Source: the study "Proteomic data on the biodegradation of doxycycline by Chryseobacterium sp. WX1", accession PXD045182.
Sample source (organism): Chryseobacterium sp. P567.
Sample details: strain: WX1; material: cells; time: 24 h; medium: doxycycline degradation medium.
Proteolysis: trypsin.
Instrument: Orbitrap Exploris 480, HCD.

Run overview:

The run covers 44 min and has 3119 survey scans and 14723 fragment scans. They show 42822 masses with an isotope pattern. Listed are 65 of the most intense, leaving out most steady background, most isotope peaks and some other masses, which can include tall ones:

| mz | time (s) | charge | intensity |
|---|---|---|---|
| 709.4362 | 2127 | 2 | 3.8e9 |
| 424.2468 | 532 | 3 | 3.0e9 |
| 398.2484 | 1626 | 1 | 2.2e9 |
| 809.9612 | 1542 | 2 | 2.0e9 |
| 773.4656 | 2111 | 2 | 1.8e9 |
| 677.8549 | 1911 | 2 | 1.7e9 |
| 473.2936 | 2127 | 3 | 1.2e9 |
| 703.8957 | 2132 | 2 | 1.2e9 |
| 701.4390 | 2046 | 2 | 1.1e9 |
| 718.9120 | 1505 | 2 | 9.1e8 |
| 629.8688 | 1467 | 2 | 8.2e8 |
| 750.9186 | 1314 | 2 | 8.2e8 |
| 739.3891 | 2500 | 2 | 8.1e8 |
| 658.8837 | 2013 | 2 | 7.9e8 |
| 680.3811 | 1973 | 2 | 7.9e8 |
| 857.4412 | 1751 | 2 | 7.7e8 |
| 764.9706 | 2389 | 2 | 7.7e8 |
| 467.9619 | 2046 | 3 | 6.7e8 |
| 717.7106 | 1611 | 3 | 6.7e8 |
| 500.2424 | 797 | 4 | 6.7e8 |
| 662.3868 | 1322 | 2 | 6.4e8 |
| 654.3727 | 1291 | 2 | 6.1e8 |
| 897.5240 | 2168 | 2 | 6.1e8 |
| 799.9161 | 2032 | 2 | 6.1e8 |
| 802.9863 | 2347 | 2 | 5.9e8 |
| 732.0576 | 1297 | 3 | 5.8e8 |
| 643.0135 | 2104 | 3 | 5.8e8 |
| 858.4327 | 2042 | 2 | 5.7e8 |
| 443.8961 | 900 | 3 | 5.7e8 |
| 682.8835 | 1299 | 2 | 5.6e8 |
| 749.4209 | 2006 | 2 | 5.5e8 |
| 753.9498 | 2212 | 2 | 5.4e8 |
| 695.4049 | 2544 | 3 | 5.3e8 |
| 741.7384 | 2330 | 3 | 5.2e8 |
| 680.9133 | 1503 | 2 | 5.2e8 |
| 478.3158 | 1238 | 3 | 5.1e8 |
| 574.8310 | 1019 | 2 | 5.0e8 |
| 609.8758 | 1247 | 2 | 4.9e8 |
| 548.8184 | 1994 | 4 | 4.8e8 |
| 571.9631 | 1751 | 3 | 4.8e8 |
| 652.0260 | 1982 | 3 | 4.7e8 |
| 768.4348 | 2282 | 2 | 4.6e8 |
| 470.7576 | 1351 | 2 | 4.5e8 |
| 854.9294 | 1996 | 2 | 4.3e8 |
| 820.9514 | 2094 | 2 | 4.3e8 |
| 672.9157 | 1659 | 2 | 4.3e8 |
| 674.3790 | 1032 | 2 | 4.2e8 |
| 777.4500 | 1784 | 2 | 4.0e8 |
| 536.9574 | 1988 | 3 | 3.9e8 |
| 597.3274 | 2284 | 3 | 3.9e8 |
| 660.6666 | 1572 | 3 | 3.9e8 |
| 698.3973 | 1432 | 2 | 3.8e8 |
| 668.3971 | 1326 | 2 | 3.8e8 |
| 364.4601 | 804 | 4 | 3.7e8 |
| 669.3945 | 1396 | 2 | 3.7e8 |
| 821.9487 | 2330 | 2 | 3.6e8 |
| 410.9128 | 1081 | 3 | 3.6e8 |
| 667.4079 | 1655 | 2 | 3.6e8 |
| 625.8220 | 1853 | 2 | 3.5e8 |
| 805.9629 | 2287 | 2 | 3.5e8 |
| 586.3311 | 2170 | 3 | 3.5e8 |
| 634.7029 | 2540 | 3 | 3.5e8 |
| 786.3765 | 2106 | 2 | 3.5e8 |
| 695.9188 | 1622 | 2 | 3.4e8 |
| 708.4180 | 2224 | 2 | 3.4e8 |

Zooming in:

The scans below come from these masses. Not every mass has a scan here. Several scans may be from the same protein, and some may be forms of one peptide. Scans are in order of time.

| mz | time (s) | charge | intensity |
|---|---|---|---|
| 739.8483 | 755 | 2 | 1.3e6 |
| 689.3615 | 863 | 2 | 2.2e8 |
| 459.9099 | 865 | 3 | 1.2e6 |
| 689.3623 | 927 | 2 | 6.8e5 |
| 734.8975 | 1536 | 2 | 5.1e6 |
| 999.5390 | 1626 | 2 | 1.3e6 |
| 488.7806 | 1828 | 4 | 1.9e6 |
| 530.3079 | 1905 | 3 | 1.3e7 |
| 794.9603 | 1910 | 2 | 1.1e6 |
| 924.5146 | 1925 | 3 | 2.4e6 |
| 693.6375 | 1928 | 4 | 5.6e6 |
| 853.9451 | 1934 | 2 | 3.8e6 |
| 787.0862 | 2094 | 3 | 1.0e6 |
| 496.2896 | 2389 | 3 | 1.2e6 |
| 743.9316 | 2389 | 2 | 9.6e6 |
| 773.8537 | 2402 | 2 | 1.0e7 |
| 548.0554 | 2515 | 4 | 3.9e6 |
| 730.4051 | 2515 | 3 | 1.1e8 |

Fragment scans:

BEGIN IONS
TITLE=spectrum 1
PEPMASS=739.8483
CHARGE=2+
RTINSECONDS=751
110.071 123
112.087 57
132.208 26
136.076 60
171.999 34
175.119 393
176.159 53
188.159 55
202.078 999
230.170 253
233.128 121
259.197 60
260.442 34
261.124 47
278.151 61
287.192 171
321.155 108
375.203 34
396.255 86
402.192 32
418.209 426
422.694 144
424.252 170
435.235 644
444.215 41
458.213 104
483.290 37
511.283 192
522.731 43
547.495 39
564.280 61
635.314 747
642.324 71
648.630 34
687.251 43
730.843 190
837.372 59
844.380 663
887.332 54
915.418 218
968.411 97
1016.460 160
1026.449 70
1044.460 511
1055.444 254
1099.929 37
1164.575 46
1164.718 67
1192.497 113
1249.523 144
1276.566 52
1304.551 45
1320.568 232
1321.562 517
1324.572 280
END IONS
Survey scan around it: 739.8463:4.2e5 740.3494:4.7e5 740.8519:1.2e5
Explained peaks: 175.119 = y1+ +R; 435.235 = y3+ +PY; 564.280 = y4+ +E; 635.314 = y5+ +A; 837.372 = y7+ +SD; 968.411 = y8+ +M; 1055.444 = y9+ +S; 1192.497 = y10+ +H; 287.192 = b1+ +[TMT6plex]-G; 424.252 = b2+ +H; 511.283 = b3+ +S; 642.324 = b4+ +M; 844.380 = b6+ +SD; 422.694 = b6++; 915.418 = b7+ +A; 458.213 = b7++; 1044.460 = b8+ +E; 522.731 = b8++; 321.155 = y2-NH3+; 418.209 = y3-NH3+; 1026.449 = b8-H2O+; 259.197 = a1+; 396.255 = a2+; 483.290 = a3+; 1016.460 = a8+; 730.843 = precursor-H2O++; 233.128 = internal PY-CO; 261.124 = internal PY; 110.071 = imm H; 112.087 = imm R-NH3; 136.076 = imm Y; 230.170 = cleaved tag
First choice: [TMT6plex]-GHSMSDAEPYR - almost certain
Source protein: Pyruvate dehydrogenase E1 component subunit alpha (pdhA, A0A411DTJ5, Chryseobacterium indologenes)

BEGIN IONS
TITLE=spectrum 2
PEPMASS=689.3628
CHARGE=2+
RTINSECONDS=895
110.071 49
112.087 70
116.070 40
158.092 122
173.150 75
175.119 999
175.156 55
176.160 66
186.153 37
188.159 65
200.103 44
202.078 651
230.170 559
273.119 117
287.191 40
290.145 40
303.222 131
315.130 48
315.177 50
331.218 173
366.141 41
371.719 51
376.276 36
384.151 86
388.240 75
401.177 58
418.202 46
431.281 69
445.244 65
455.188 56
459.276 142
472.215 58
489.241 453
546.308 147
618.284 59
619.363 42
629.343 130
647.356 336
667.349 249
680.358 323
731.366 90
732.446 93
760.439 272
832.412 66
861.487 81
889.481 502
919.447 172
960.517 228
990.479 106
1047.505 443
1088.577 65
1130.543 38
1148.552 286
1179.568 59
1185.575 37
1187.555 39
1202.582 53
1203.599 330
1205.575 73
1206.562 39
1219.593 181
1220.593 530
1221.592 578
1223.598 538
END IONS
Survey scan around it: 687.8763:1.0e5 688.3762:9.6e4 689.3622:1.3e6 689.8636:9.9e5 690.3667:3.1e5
Explained peaks: 175.119 = y1+ +R; 290.145 = y2+ +D; 418.202 = y3+ +Q; 489.241 = y4+ +A; 618.284 = y5+ +E; 731.366 = y6+ +L; 832.412 = y7+ +T; 919.447 = y8+ +S; 990.479 = y9+ +A; 1047.505 = y10+ +G; 331.218 = b1+ +[TMT6plex]-T; 388.240 = b2+ +G; 459.276 = b3+ +A; 546.308 = b4+ +S; 647.356 = b5+ +T; 760.439 = b6+ +L; 889.481 = b7+ +E; 960.517 = b8+ +A; 1088.577 = b9+ +Q; 1203.599 = b10+ +D; 158.092 = y1-NH3+; 273.119 = y2-NH3+; 401.177 = y3-NH3+; 472.215 = y4-NH3+; 629.343 = b5-H2O+; 303.222 = a1+; 431.281 = a3+; 619.363 = a5+; 732.446 = a6+; 861.487 = a7+; 680.358 = precursor-H2O++; 200.103 = internal AQ; 315.130 = internal AQD; 112.087 = imm R-NH3; 230.170 = cleaved tag
First choice: [TMT6plex]-TGASTLEAQDR - almost certain
Source protein: 3-phosphoglycerate dehydrogenase (EU348_09225, A0A411DM41, Chryseobacterium indologenes)

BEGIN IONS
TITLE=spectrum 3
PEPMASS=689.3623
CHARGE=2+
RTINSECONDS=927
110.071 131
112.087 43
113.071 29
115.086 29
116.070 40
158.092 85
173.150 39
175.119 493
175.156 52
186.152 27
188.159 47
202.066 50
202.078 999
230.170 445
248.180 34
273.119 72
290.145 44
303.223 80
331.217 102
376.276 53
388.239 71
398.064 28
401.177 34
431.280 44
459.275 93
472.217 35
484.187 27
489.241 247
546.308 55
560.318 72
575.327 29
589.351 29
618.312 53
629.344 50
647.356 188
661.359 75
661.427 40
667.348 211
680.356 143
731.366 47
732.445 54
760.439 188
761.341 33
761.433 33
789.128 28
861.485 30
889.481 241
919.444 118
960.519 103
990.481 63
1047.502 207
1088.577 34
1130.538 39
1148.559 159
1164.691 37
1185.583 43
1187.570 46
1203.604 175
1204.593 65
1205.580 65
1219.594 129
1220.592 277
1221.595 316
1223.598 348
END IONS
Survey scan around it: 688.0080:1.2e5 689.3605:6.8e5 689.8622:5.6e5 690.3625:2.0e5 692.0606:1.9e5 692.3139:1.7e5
Same precursor as scan 2. Recurring here: that scan's b10+, y1+, y2+, y4+, y6+, y8+, y9+ and y10+.
Explained peaks: 175.119 = y1+ +R; 290.145 = y2+ +D; 489.241 = y4+ +AQ; 731.366 = y6+ +LE; 919.444 = y8+ +ST; 990.481 = y9+ +A; 1047.502 = y10+ +G; 331.217 = b1+ +[TMT6plex]-T; 388.239 = b2+ +G; 459.275 = b3+ +A; 546.308 = b4+ +S; 647.356 = b5+ +T; 760.439 = b6+ +L; 889.481 = b7+ +E; 960.519 = b8+ +A; 1088.577 = b9+ +Q; 1203.604 = b10+ +D; 158.092 = y1-NH3+; 273.119 = y2-NH3+; 401.177 = y3-NH3+; 472.217 = y4-NH3+; 629.344 = b5-H2O+; 1185.583 = b10-H2O+; 303.223 = a1+; 431.280 = a3+; 732.445 = a6+; 861.485 = a7+; 680.356 = precursor-H2O++; 112.087 = imm R-NH3; 230.170 = cleaved tag
First choice: [TMT6plex]-TGASTLEAQDR - almost certain
Source protein: 3-phosphoglycerate dehydrogenase (EU348_09225, A0A411DM41, Chryseobacterium indologenes)

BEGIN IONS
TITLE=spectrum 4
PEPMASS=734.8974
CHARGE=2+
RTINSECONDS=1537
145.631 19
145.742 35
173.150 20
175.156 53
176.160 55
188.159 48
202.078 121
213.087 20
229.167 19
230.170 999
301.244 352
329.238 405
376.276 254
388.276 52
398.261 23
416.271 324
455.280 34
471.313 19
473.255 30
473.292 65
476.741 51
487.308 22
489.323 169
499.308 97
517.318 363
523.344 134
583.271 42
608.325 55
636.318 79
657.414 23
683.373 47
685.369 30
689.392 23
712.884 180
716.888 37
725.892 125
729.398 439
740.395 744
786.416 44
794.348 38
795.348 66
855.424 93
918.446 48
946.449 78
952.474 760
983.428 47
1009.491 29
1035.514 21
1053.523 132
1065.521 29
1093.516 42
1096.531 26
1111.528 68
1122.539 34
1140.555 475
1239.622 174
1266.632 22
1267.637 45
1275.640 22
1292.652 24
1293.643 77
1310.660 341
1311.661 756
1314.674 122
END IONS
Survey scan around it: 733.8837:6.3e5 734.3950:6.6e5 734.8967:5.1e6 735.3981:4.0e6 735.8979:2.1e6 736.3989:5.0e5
Explained peaks: 376.276 = y1+ +K[TMT6plex]; 523.344 = y2+ +F; 683.373 = y3+ +C[Carbamidomethyl]; 740.395 = y4+ +G; 855.424 = y5+ +D; 952.474 = y6+ +P; 476.741 = y6++; 1053.523 = y7+ +T; 1140.555 = y8+ +S; 329.238 = b1+ +[TMT6plex]-V; 416.271 = b2+ +S; 517.318 = b3+ +T; 729.398 = b5+ +PD; 786.416 = b6+ +G; 946.449 = b7+ +C[Carbamidomethyl]; 1093.516 = b8+ +F; 1035.514 = y7-H2O+; 1122.539 = y8-H2O+; 398.261 = b2-H2O+; 499.308 = b3-H2O+; 301.244 = a1+; 388.276 = a2+; 489.323 = a3+; 1065.521 = a8+; 725.892 = precursor-H2O++; 213.087 = internal PD; 230.170 = cleaved tag
First choice: [TMT6plex]-VSTPDGC[Carbamidomethyl]FK[TMT6plex] - almost certain
Source protein: T9SS type B sorting domain-containing protein (QX233_10015, A0AAJ1R3V9, Chryseobacterium gambrini)

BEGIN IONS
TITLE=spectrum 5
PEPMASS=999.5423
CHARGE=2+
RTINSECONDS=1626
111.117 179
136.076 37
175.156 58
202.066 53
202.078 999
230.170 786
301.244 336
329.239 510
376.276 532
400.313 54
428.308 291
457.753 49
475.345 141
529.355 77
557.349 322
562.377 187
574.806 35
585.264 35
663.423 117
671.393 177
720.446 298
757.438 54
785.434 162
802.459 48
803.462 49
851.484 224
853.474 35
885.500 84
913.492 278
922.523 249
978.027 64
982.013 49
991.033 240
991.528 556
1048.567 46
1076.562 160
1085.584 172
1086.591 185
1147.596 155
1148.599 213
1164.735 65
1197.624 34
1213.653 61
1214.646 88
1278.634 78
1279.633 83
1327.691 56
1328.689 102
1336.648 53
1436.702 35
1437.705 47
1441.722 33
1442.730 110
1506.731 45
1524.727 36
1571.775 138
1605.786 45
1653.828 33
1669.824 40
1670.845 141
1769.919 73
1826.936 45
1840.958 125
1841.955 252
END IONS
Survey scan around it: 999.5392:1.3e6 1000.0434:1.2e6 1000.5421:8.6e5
Explained peaks: 376.276 = y1+ +K[TMT6plex]; 475.345 = y2+ +V; 562.377 = y3+ +S; 663.423 = y4+ +T; 720.446 = y5+ +G; 851.484 = y6+ +M; 922.523 = y7+ +A; 1085.584 = y8+ +Y; 1213.653 = y9+ +Q; 1327.691 = y10+ +N; 1441.722 = y11+ +N; 1669.824 = y13+ +VE; 329.239 = b1+ +[TMT6plex]-V; 428.308 = b2+ +V; 557.349 = b3+ +E; 671.393 = b4+ +N; 785.434 = b5+ +N; 913.492 = b6+ +Q; 1076.562 = b7+ +Y; 1147.596 = b8+ +A; 1278.634 = b9+ +M; 1436.702 = b11+ +GT; 1605.786 = b13-NH3+; 301.244 = a1+; 400.313 = a2+; 529.355 = a3+; 757.438 = a5+; 885.500 = a6+; 1048.567 = a7+; 991.033 = precursor-NH3++; 136.076 = imm Y; 230.170 = cleaved tag; 991.528 = precursor-NH3++ isotope; 1086.591 = y8+ isotope; 1148.599 = b8+ isotope; 1214.646 = y9+ isotope; 1279.633 = b9+ isotope; 1437.705 = b11+ isotope
First choice: [TMT6plex]-VVENNQYAMGTSVK[TMT6plex] - almost certain
Source protein: Pyruvate dehydrogenase E1 component subunit alpha (pdhA, A0A411DTJ5, Chryseobacterium indologenes)

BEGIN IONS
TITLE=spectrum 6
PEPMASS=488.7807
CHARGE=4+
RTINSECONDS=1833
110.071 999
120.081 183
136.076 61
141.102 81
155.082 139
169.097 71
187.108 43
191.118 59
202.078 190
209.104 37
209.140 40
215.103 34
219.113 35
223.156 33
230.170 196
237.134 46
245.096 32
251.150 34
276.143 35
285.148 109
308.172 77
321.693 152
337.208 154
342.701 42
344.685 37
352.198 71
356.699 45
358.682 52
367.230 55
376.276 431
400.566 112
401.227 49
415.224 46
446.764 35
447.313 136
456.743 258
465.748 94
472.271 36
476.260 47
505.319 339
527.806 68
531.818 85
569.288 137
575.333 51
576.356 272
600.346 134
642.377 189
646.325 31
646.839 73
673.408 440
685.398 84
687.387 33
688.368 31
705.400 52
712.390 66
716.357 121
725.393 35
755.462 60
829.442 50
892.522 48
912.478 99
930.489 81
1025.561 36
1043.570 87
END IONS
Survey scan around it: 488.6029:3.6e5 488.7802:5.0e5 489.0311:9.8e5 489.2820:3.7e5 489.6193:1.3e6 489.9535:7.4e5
Explained peaks: 376.276 = y1+ +K[TMT6plex]; 505.319 = y2+ +Q[Deamidated]; 576.356 = y3+ +A; 673.408 = y4+ +P; 337.208 = y4++; 367.230 = b1+ +[TMT6plex]-H; 569.288 = b3+ +SD; 285.148 = b3++; 716.357 = b4+ +F; 358.682 = b4++; 829.442 = b5+ +I; 415.224 = b5++; 930.489 = b6+ +T; 465.748 = b6++; 1043.570 = b7+ +L; 276.143 = b3-H2O++; 912.478 = b6-H2O+; 456.743 = b6-H2O++; 1025.561 = b7-H2O+; 141.102 = internal PA-CO; 169.097 = internal PA; 209.140 = internal HV-CO; 223.156 = internal LH-CO; 237.134 = internal HV; 251.150 = internal LH; 352.198 = internal TLH; 110.071 = imm H; 120.081 = imm F; 230.170 = cleaved tag
First choice: [TMT6plex]-HSDFITLHVPAQ[Deamidated]K[TMT6plex] - more likely than not; or [TMT6plex]-HSDFITIHVPAQ[Deamidated]K[TMT6plex] - less likely
The sequence fits with Ile and with Leu.
Source protein: 3-phosphoglycerate dehydrogenase (EU348_09225, A0A411DM41, Chryseobacterium indologenes)

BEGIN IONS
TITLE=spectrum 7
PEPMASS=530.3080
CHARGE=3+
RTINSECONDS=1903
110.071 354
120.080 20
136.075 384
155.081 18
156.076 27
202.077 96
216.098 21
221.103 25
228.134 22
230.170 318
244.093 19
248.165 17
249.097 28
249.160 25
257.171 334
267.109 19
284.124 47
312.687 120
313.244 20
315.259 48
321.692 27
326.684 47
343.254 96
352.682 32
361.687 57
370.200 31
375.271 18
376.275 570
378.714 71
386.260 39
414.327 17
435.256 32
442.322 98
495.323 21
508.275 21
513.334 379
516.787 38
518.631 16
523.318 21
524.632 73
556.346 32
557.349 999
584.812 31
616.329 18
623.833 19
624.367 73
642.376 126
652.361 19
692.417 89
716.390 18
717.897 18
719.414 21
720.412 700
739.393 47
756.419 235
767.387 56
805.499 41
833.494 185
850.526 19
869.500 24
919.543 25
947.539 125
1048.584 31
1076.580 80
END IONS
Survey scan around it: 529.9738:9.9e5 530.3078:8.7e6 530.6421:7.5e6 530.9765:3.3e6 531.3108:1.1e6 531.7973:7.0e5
Explained peaks: 376.275 = y1+ +K[TMT6plex]; 513.334 = y2+ +H; 257.171 = y2++; 642.376 = y3+ +E; 321.692 = y3++; 756.419 = y4+ +N; 378.714 = y4++; 869.500 = y5+ +I; 435.256 = y5++; 516.787 = y6++ +Y; 623.833 = y8++ +VD; 343.254 = b1+ +[TMT6plex]-L; 442.322 = b2+ +V; 557.349 = b3+ +D; 720.412 = b4+ +Y; 833.494 = b5+ +I; 947.539 = b6+ +N; 1076.580 = b7+ +E; 495.323 = y2-H2O+; 624.367 = y3-H2O+; 312.687 = y3-H2O++; 739.393 = y4-NH3+; 370.200 = y4-NH3++; 508.275 = y6-NH3++; 315.259 = a1+; 414.327 = a2+; 692.417 = a4+; 805.499 = a5+; 919.543 = a6+; 1048.584 = a7+; 524.632 = precursor-NH3+++; 216.098 = internal NE-CO; 228.134 = internal IN; 244.093 = internal NE; 249.097 = internal EH-H2O; 267.109 = internal EH; 110.071 = imm H; 136.075 = imm Y; 230.170 = cleaved tag
First choice: [TMT6plex]-LVDYINEHK[TMT6plex] - almost certain
Source protein: 3-phosphoglycerate dehydrogenase (EU348_09225, A0A411DM41, Chryseobacterium indologenes)

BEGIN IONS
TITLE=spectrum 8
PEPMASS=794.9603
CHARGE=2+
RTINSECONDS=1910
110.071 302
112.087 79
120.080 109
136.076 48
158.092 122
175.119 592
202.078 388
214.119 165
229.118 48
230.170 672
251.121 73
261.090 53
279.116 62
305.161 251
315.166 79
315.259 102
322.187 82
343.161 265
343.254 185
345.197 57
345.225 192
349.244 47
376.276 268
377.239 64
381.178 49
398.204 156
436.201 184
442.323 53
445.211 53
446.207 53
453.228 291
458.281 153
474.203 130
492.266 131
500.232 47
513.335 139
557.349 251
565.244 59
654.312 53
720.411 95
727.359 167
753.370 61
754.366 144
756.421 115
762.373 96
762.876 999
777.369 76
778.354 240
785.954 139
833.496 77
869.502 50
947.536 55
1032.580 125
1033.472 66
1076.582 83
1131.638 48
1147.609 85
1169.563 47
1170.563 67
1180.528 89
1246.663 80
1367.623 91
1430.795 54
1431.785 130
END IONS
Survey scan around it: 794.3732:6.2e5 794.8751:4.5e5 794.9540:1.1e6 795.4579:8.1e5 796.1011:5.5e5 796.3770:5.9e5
Same neutral mass as scan 7, at another charge and at about the same time. Shared peaks include scan 7's b4+, b5+, b6+, b7+, y1+, y2+, y4+ and y5+.
Explained peaks: 376.276 = y1+ +K[TMT6plex]; 513.335 = y2+ +H; 756.421 = y4+ +NE; 869.502 = y5+ +I; 1246.663 = y8+ +VDY; 343.254 = b1+ +[TMT6plex]-L; 442.323 = b2+ +V; 557.349 = b3+ +D; 720.411 = b4+ +Y; 833.496 = b5+ +I; 947.536 = b6+ +N; 1076.582 = b7+ +E; 315.259 = a1+; 785.954 = precursor-H2O++; 110.071 = imm H; 136.076 = imm Y; 230.170 = cleaved tag
First choice: [TMT6plex]-LVDYINEHK[TMT6plex] - almost certain
Source protein: 3-phosphoglycerate dehydrogenase (EU348_09225, A0A411DM41, Chryseobacterium indologenes)

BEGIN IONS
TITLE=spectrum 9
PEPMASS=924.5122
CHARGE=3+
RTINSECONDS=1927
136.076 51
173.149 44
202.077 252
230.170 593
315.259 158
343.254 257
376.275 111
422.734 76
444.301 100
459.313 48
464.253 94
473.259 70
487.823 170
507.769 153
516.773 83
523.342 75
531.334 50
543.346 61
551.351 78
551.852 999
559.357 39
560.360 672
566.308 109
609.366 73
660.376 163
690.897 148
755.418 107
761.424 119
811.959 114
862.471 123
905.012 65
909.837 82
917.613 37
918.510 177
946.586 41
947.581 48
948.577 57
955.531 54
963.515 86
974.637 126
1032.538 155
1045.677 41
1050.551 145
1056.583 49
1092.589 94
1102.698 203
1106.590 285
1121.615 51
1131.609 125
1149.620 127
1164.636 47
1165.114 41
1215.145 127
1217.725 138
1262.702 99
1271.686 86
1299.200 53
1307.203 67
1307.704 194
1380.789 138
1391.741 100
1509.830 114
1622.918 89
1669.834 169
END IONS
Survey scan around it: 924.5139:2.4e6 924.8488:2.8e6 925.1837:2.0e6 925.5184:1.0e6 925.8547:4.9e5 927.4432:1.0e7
Explained peaks: 376.275 = y1+ +K[TMT6plex]; 560.360 = y3+ +PS; 917.613 = y4+ +K[TMT6plex]; 459.313 = y4++; 974.637 = y5+ +G; 487.823 = y5++; 1045.677 = y6+ +A; 523.342 = y6++; 1102.698 = y7+ +G; 551.852 = y7++; 1217.725 = y8+ +D; 609.366 = y8++; 1380.789 = y9+ +Y; 690.897 = y9++; 1509.830 = y10+ +E; 755.418 = y10++; 1622.918 = y11+ +L; 811.959 = y11++; 905.012 = y13++ +SV; 955.531 = y14++ +T; 1056.583 = y16++ +TT; 1215.145 = y19++ +TSE; 343.254 = b1+ +[TMT6plex]-I; 444.301 = b2+ +T; 531.334 = b3+ +S; 660.376 = b4+ +E; 761.424 = b5+ +T; 862.471 = b6+ +T; 963.515 = b7+ +T; 1050.551 = b8+ +S; 1149.620 = b9+ +V; 1262.702 = b10+ +L; 1391.741 = b11+ +E; 1669.834 = b13+ +YD; 1106.590 = b17++; 1032.538 = b8-H2O+; 1131.609 = b9-H2O+; 315.259 = a1+; 918.510 = precursor-H2O+++; 543.346 = internal GAGK[TMT6plex]; 136.076 = imm Y; 230.170 = cleaved tag
First choice: [TMT6plex]-ITSETTTSVLEYDGAGK[TMT6plex]PSK[TMT6plex] - almost certain
Source protein: DUF4595 domain-containing protein (EU348_03610, A0A411DIX2, Chryseobacterium indologenes)

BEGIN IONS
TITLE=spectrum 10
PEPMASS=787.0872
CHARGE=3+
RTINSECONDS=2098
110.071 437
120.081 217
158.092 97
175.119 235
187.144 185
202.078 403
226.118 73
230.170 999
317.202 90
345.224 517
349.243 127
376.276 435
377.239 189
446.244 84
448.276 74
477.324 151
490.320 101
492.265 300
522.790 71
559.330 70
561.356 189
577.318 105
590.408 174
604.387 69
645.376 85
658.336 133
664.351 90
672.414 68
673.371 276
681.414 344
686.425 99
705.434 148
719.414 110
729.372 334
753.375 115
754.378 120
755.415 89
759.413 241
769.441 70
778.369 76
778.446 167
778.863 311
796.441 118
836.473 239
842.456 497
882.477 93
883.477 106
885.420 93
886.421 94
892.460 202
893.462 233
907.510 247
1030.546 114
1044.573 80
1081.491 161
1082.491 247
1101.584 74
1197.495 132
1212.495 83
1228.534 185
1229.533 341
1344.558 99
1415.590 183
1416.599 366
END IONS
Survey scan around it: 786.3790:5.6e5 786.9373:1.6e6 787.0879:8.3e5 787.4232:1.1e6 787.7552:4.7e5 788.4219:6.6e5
Explained peaks: 376.276 = y1+ +K[TMT6plex]; 477.324 = y2+ +T; 590.408 = y3+ +L; 705.434 = y4+ +D; 836.473 = y5+ +M; 907.510 = y6+ +A; 1044.573 = y7+ +H; 522.790 = y7++; 658.336 = b4+; 729.372 = b5+ +A; 842.456 = b6+ +I; 885.420 = b15++; 226.118 = internal PAG; 110.071 = imm H; 120.081 = imm F; 230.170 = cleaved tag
First choice: [TMT6plex]-NGQEAIPAGFTHAMDLTK[TMT6plex] - almost certain
Source protein: Pyruvate dehydrogenase E1 component subunit alpha (pdhA, A0A411DTJ5, Chryseobacterium indologenes)

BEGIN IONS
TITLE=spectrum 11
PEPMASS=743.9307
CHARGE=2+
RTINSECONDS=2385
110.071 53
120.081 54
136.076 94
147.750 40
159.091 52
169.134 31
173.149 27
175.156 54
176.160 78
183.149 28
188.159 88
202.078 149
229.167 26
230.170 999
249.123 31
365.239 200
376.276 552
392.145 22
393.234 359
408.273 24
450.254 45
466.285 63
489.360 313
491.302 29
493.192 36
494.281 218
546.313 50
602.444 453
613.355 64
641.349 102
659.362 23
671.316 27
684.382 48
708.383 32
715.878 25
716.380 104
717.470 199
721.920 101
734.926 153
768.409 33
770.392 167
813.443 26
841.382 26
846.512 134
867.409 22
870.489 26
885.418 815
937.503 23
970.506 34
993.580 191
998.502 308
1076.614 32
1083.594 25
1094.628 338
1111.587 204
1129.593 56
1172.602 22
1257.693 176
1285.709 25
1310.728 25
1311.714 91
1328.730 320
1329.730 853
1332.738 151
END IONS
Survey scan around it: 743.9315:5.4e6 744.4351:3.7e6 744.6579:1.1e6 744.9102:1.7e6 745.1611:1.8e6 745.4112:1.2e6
Explained peaks: 376.276 = y1+ +K[TMT6plex]; 489.360 = y2+ +L; 602.444 = y3+ +I; 717.470 = y4+ +D; 846.512 = y5+ +E; 993.580 = y6+ +F; 1094.628 = y7+ +T; 393.234 = b1+ +[TMT6plex]-Y; 494.281 = b2+ +T; 641.349 = b3+ +F; 770.392 = b4+ +E; 885.418 = b5+ +D; 998.502 = b6+ +I; 1111.587 = b7+ +L; 1076.614 = y7-H2O+; 867.409 = b5-H2O+; 365.239 = a1+; 466.285 = a2+; 613.355 = a3+; 970.506 = a6+; 1083.594 = a7+; 734.926 = precursor-H2O++; 249.123 = internal TF; 392.145 = internal FED; 493.192 = internal TFED; 120.081 = imm F; 136.076 = imm Y; 230.170 = cleaved tag
First choice: [TMT6plex]-YTFEDILK[TMT6plex] - almost certain
Source protein: MORN repeat variant (EU348_11705, A0A411DN61, Chryseobacterium indologenes)

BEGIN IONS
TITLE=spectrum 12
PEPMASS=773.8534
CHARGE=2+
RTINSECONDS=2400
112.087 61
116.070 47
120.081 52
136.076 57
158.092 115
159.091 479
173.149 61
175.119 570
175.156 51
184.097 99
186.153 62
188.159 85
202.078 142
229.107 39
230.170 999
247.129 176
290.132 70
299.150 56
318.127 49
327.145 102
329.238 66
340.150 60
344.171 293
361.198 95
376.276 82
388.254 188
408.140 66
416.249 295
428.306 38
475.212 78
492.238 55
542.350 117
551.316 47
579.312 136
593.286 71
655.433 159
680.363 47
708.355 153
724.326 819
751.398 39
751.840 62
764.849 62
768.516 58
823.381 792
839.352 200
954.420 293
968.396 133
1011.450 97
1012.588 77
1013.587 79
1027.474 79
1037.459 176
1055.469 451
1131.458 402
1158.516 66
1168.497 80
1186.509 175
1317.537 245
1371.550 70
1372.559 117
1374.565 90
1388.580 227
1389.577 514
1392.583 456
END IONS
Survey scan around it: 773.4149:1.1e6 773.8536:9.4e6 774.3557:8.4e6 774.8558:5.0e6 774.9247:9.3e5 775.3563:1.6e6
Explained peaks: 175.119 = y1+ +R; 361.198 = y2+ +W; 492.238 = y3+ +M; 593.286 = y4+ +T; 724.326 = y5+ +M; 839.352 = y6+ +D; 968.396 = y7+ +E; 1131.458 = y8+ +Y; 416.249 = b1+ +[TMT6plex]-W; 579.312 = b2+ +Y; 708.355 = b3+ +E; 823.381 = b4+ +D; 954.420 = b5+ +M; 1055.469 = b6+ +T; 1186.509 = b7+ +M; 158.092 = y1-NH3+; 344.171 = y2-NH3+; 475.212 = y3-NH3+; 1037.459 = b6-H2O+; 1168.497 = b7-H2O+; 388.254 = a1+; 551.316 = a2+; 680.363 = a3+; 1027.474 = a6+; 1158.516 = a7+; 764.849 = precursor-H2O++; 290.132 = internal MW-CO; 318.127 = internal MW; 408.140 = internal YED; 112.087 = imm R-NH3; 136.076 = imm Y; 159.091 = imm W; 230.170 = cleaved tag
First choice: [TMT6plex]-WYEDMTMWR - almost certain
Source protein: Pyruvate dehydrogenase E1 component subunit alpha (pdhA, A0A411DTJ5, Chryseobacterium indologenes)

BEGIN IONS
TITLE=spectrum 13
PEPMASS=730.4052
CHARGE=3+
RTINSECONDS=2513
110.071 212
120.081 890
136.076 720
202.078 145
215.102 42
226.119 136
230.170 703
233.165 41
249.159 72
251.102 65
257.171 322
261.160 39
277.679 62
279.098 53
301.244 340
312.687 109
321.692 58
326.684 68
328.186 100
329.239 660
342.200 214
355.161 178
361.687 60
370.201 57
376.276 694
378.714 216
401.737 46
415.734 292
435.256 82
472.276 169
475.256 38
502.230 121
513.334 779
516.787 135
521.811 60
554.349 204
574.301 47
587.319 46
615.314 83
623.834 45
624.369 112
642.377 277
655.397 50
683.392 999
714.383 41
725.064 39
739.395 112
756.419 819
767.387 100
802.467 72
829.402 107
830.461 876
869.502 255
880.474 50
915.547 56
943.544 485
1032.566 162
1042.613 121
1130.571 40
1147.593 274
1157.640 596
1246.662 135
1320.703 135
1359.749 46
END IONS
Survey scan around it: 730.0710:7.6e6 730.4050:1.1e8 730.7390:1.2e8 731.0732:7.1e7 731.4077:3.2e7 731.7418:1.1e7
Compared with scan 8, this peptide measures about 600.29 Da heavier. Shared peaks include scan 8's y1+, y2+, y4+, y5+ and y8+. Shifted by that mass: that scan's b1+ to 943.544 (b6+ here), b2+ to 1042.613 (b7+ here), b3+ to 1157.640 (b8+ here), b4+ to 1320.703 (b9+ here).
Explained peaks: 376.276 = y1+ +K[TMT6plex]; 513.334 = y2+ +H; 257.171 = y2++; 642.377 = y3+ +E; 321.692 = y3++; 756.419 = y4+ +N; 378.714 = y4++; 869.502 = y5+ +I; 435.256 = y5++; 1032.566 = y6+ +Y; 516.787 = y6++; 1147.593 = y7+ +D; 574.301 = y7++; 1246.662 = y8+ +V; 623.834 = y8++; 1359.749 = y9+ +L; 329.239 = b1+ +[TMT6plex]-V; 554.349 = b3+ +PQ; 683.392 = b4+ +E; 830.461 = b5+ +F; 943.544 = b6+ +L; 1042.613 = b7+ +V; 1157.640 = b8+ +D; 1320.703 = b9+ +Y; 624.369 = y3-H2O+; 312.687 = y3-H2O++; 739.395 = y4-NH3+; 370.201 = y4-NH3++; 1130.571 = y7-NH3+; 301.244 = a1+; 655.397 = a4+; 802.467 = a5+; 915.547 = a6+; 215.102 = internal VD; 226.119 = internal PQ; 233.165 = internal FL-CO; 251.102 = internal DY-CO; 261.160 = internal FL; 279.098 = internal DY; 328.186 = internal LVD; 355.161 = internal PQE; 475.256 = internal FLVD; 502.230 = internal PQEF; 615.314 = internal PQEFL; 714.383 = internal PQEFLV; 110.071 = imm H; 120.081 = imm F; 136.076 = imm Y; 230.170 = cleaved tag
First choice: [TMT6plex]-VPQEFLVDYINEHK[TMT6plex] - almost certain
Source protein: 3-phosphoglycerate dehydrogenase (EU348_09225, A0A411DM41, Chryseobacterium indologenes)

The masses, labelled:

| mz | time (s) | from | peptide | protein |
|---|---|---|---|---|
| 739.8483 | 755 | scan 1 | [TMT6plex]-GHSMSDAEPYR | pdhA |
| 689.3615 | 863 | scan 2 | [TMT6plex]-TGASTLEAQDR | 3-phosphoglycerate dehydrogenase (A0A411DM41) |
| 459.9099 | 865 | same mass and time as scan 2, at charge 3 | [TMT6plex]-TGASTLEAQDR | 3-phosphoglycerate dehydrogenase (A0A411DM41) |
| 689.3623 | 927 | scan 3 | [TMT6plex]-TGASTLEAQDR | 3-phosphoglycerate dehydrogenase (A0A411DM41) |
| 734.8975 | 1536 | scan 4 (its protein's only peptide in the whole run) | [TMT6plex]-VSTPDGC[Carbamidomethyl]FK[TMT6plex] | T9SS type B sorting domain-containing protein (A0AAJ1R3V9) (rests on one peptide) |
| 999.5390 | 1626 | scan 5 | [TMT6plex]-VVENNQYAMGTSVK[TMT6plex] | pdhA |
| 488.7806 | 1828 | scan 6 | [TMT6plex]-HSDFITLHVPAQ[Deamidated]K[TMT6plex] (I or L uncertain) | 3-phosphoglycerate dehydrogenase (A0A411DM41) |
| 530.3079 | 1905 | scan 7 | [TMT6plex]-LVDYINEHK[TMT6plex] | 3-phosphoglycerate dehydrogenase (A0A411DM41) |
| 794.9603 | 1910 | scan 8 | [TMT6plex]-LVDYINEHK[TMT6plex] | 3-phosphoglycerate dehydrogenase (A0A411DM41) |
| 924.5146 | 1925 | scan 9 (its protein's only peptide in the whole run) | [TMT6plex]-ITSETTTSVLEYDGAGK[TMT6plex]PSK[TMT6plex] | DUF4595 domain-containing protein (A0A411DIX2) (rests on one peptide) |
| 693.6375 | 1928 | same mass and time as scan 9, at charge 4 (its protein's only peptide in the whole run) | [TMT6plex]-ITSETTTSVLEYDGAGK[TMT6plex]PSK[TMT6plex] | DUF4595 domain-containing protein (A0A411DIX2) (rests on one peptide) |
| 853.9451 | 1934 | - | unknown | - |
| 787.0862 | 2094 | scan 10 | [TMT6plex]-NGQEAIPAGFTHAMDLTK[TMT6plex] | pdhA |
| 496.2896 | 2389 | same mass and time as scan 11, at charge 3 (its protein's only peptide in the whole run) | [TMT6plex]-YTFEDILK[TMT6plex] | MORN repeat variant (A0A411DN61) (rests on one peptide) |
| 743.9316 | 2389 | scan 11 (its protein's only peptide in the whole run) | [TMT6plex]-YTFEDILK[TMT6plex] | MORN repeat variant (A0A411DN61) (rests on one peptide) |
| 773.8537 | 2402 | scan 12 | [TMT6plex]-WYEDMTMWR | pdhA |
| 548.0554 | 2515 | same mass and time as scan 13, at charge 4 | [TMT6plex]-VPQEFLVDYINEHK[TMT6plex] | 3-phosphoglycerate dehydrogenase (A0A411DM41) |
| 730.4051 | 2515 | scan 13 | [TMT6plex]-VPQEFLVDYINEHK[TMT6plex] | 3-phosphoglycerate dehydrogenase (A0A411DM41) |

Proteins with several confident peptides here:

- Scans 1, 5, 10 and 12: 4 peptides of Pyruvate dehydrogenase E1 component subunit alpha (pdhA, A0A411DTJ5, Chryseobacterium indologenes). These scans cover residues 12-20, 43-60, 172-185 and 244-254 of its 333 residues.
- Scans 2, 3, 6, 7, 8 and 13: 4 peptides of 3-phosphoglycerate dehydrogenase (EU348_09225, A0A411DM41, Chryseobacterium indologenes). These scans cover residues 29-42, 209-221 and 293-303 of its 319 residues.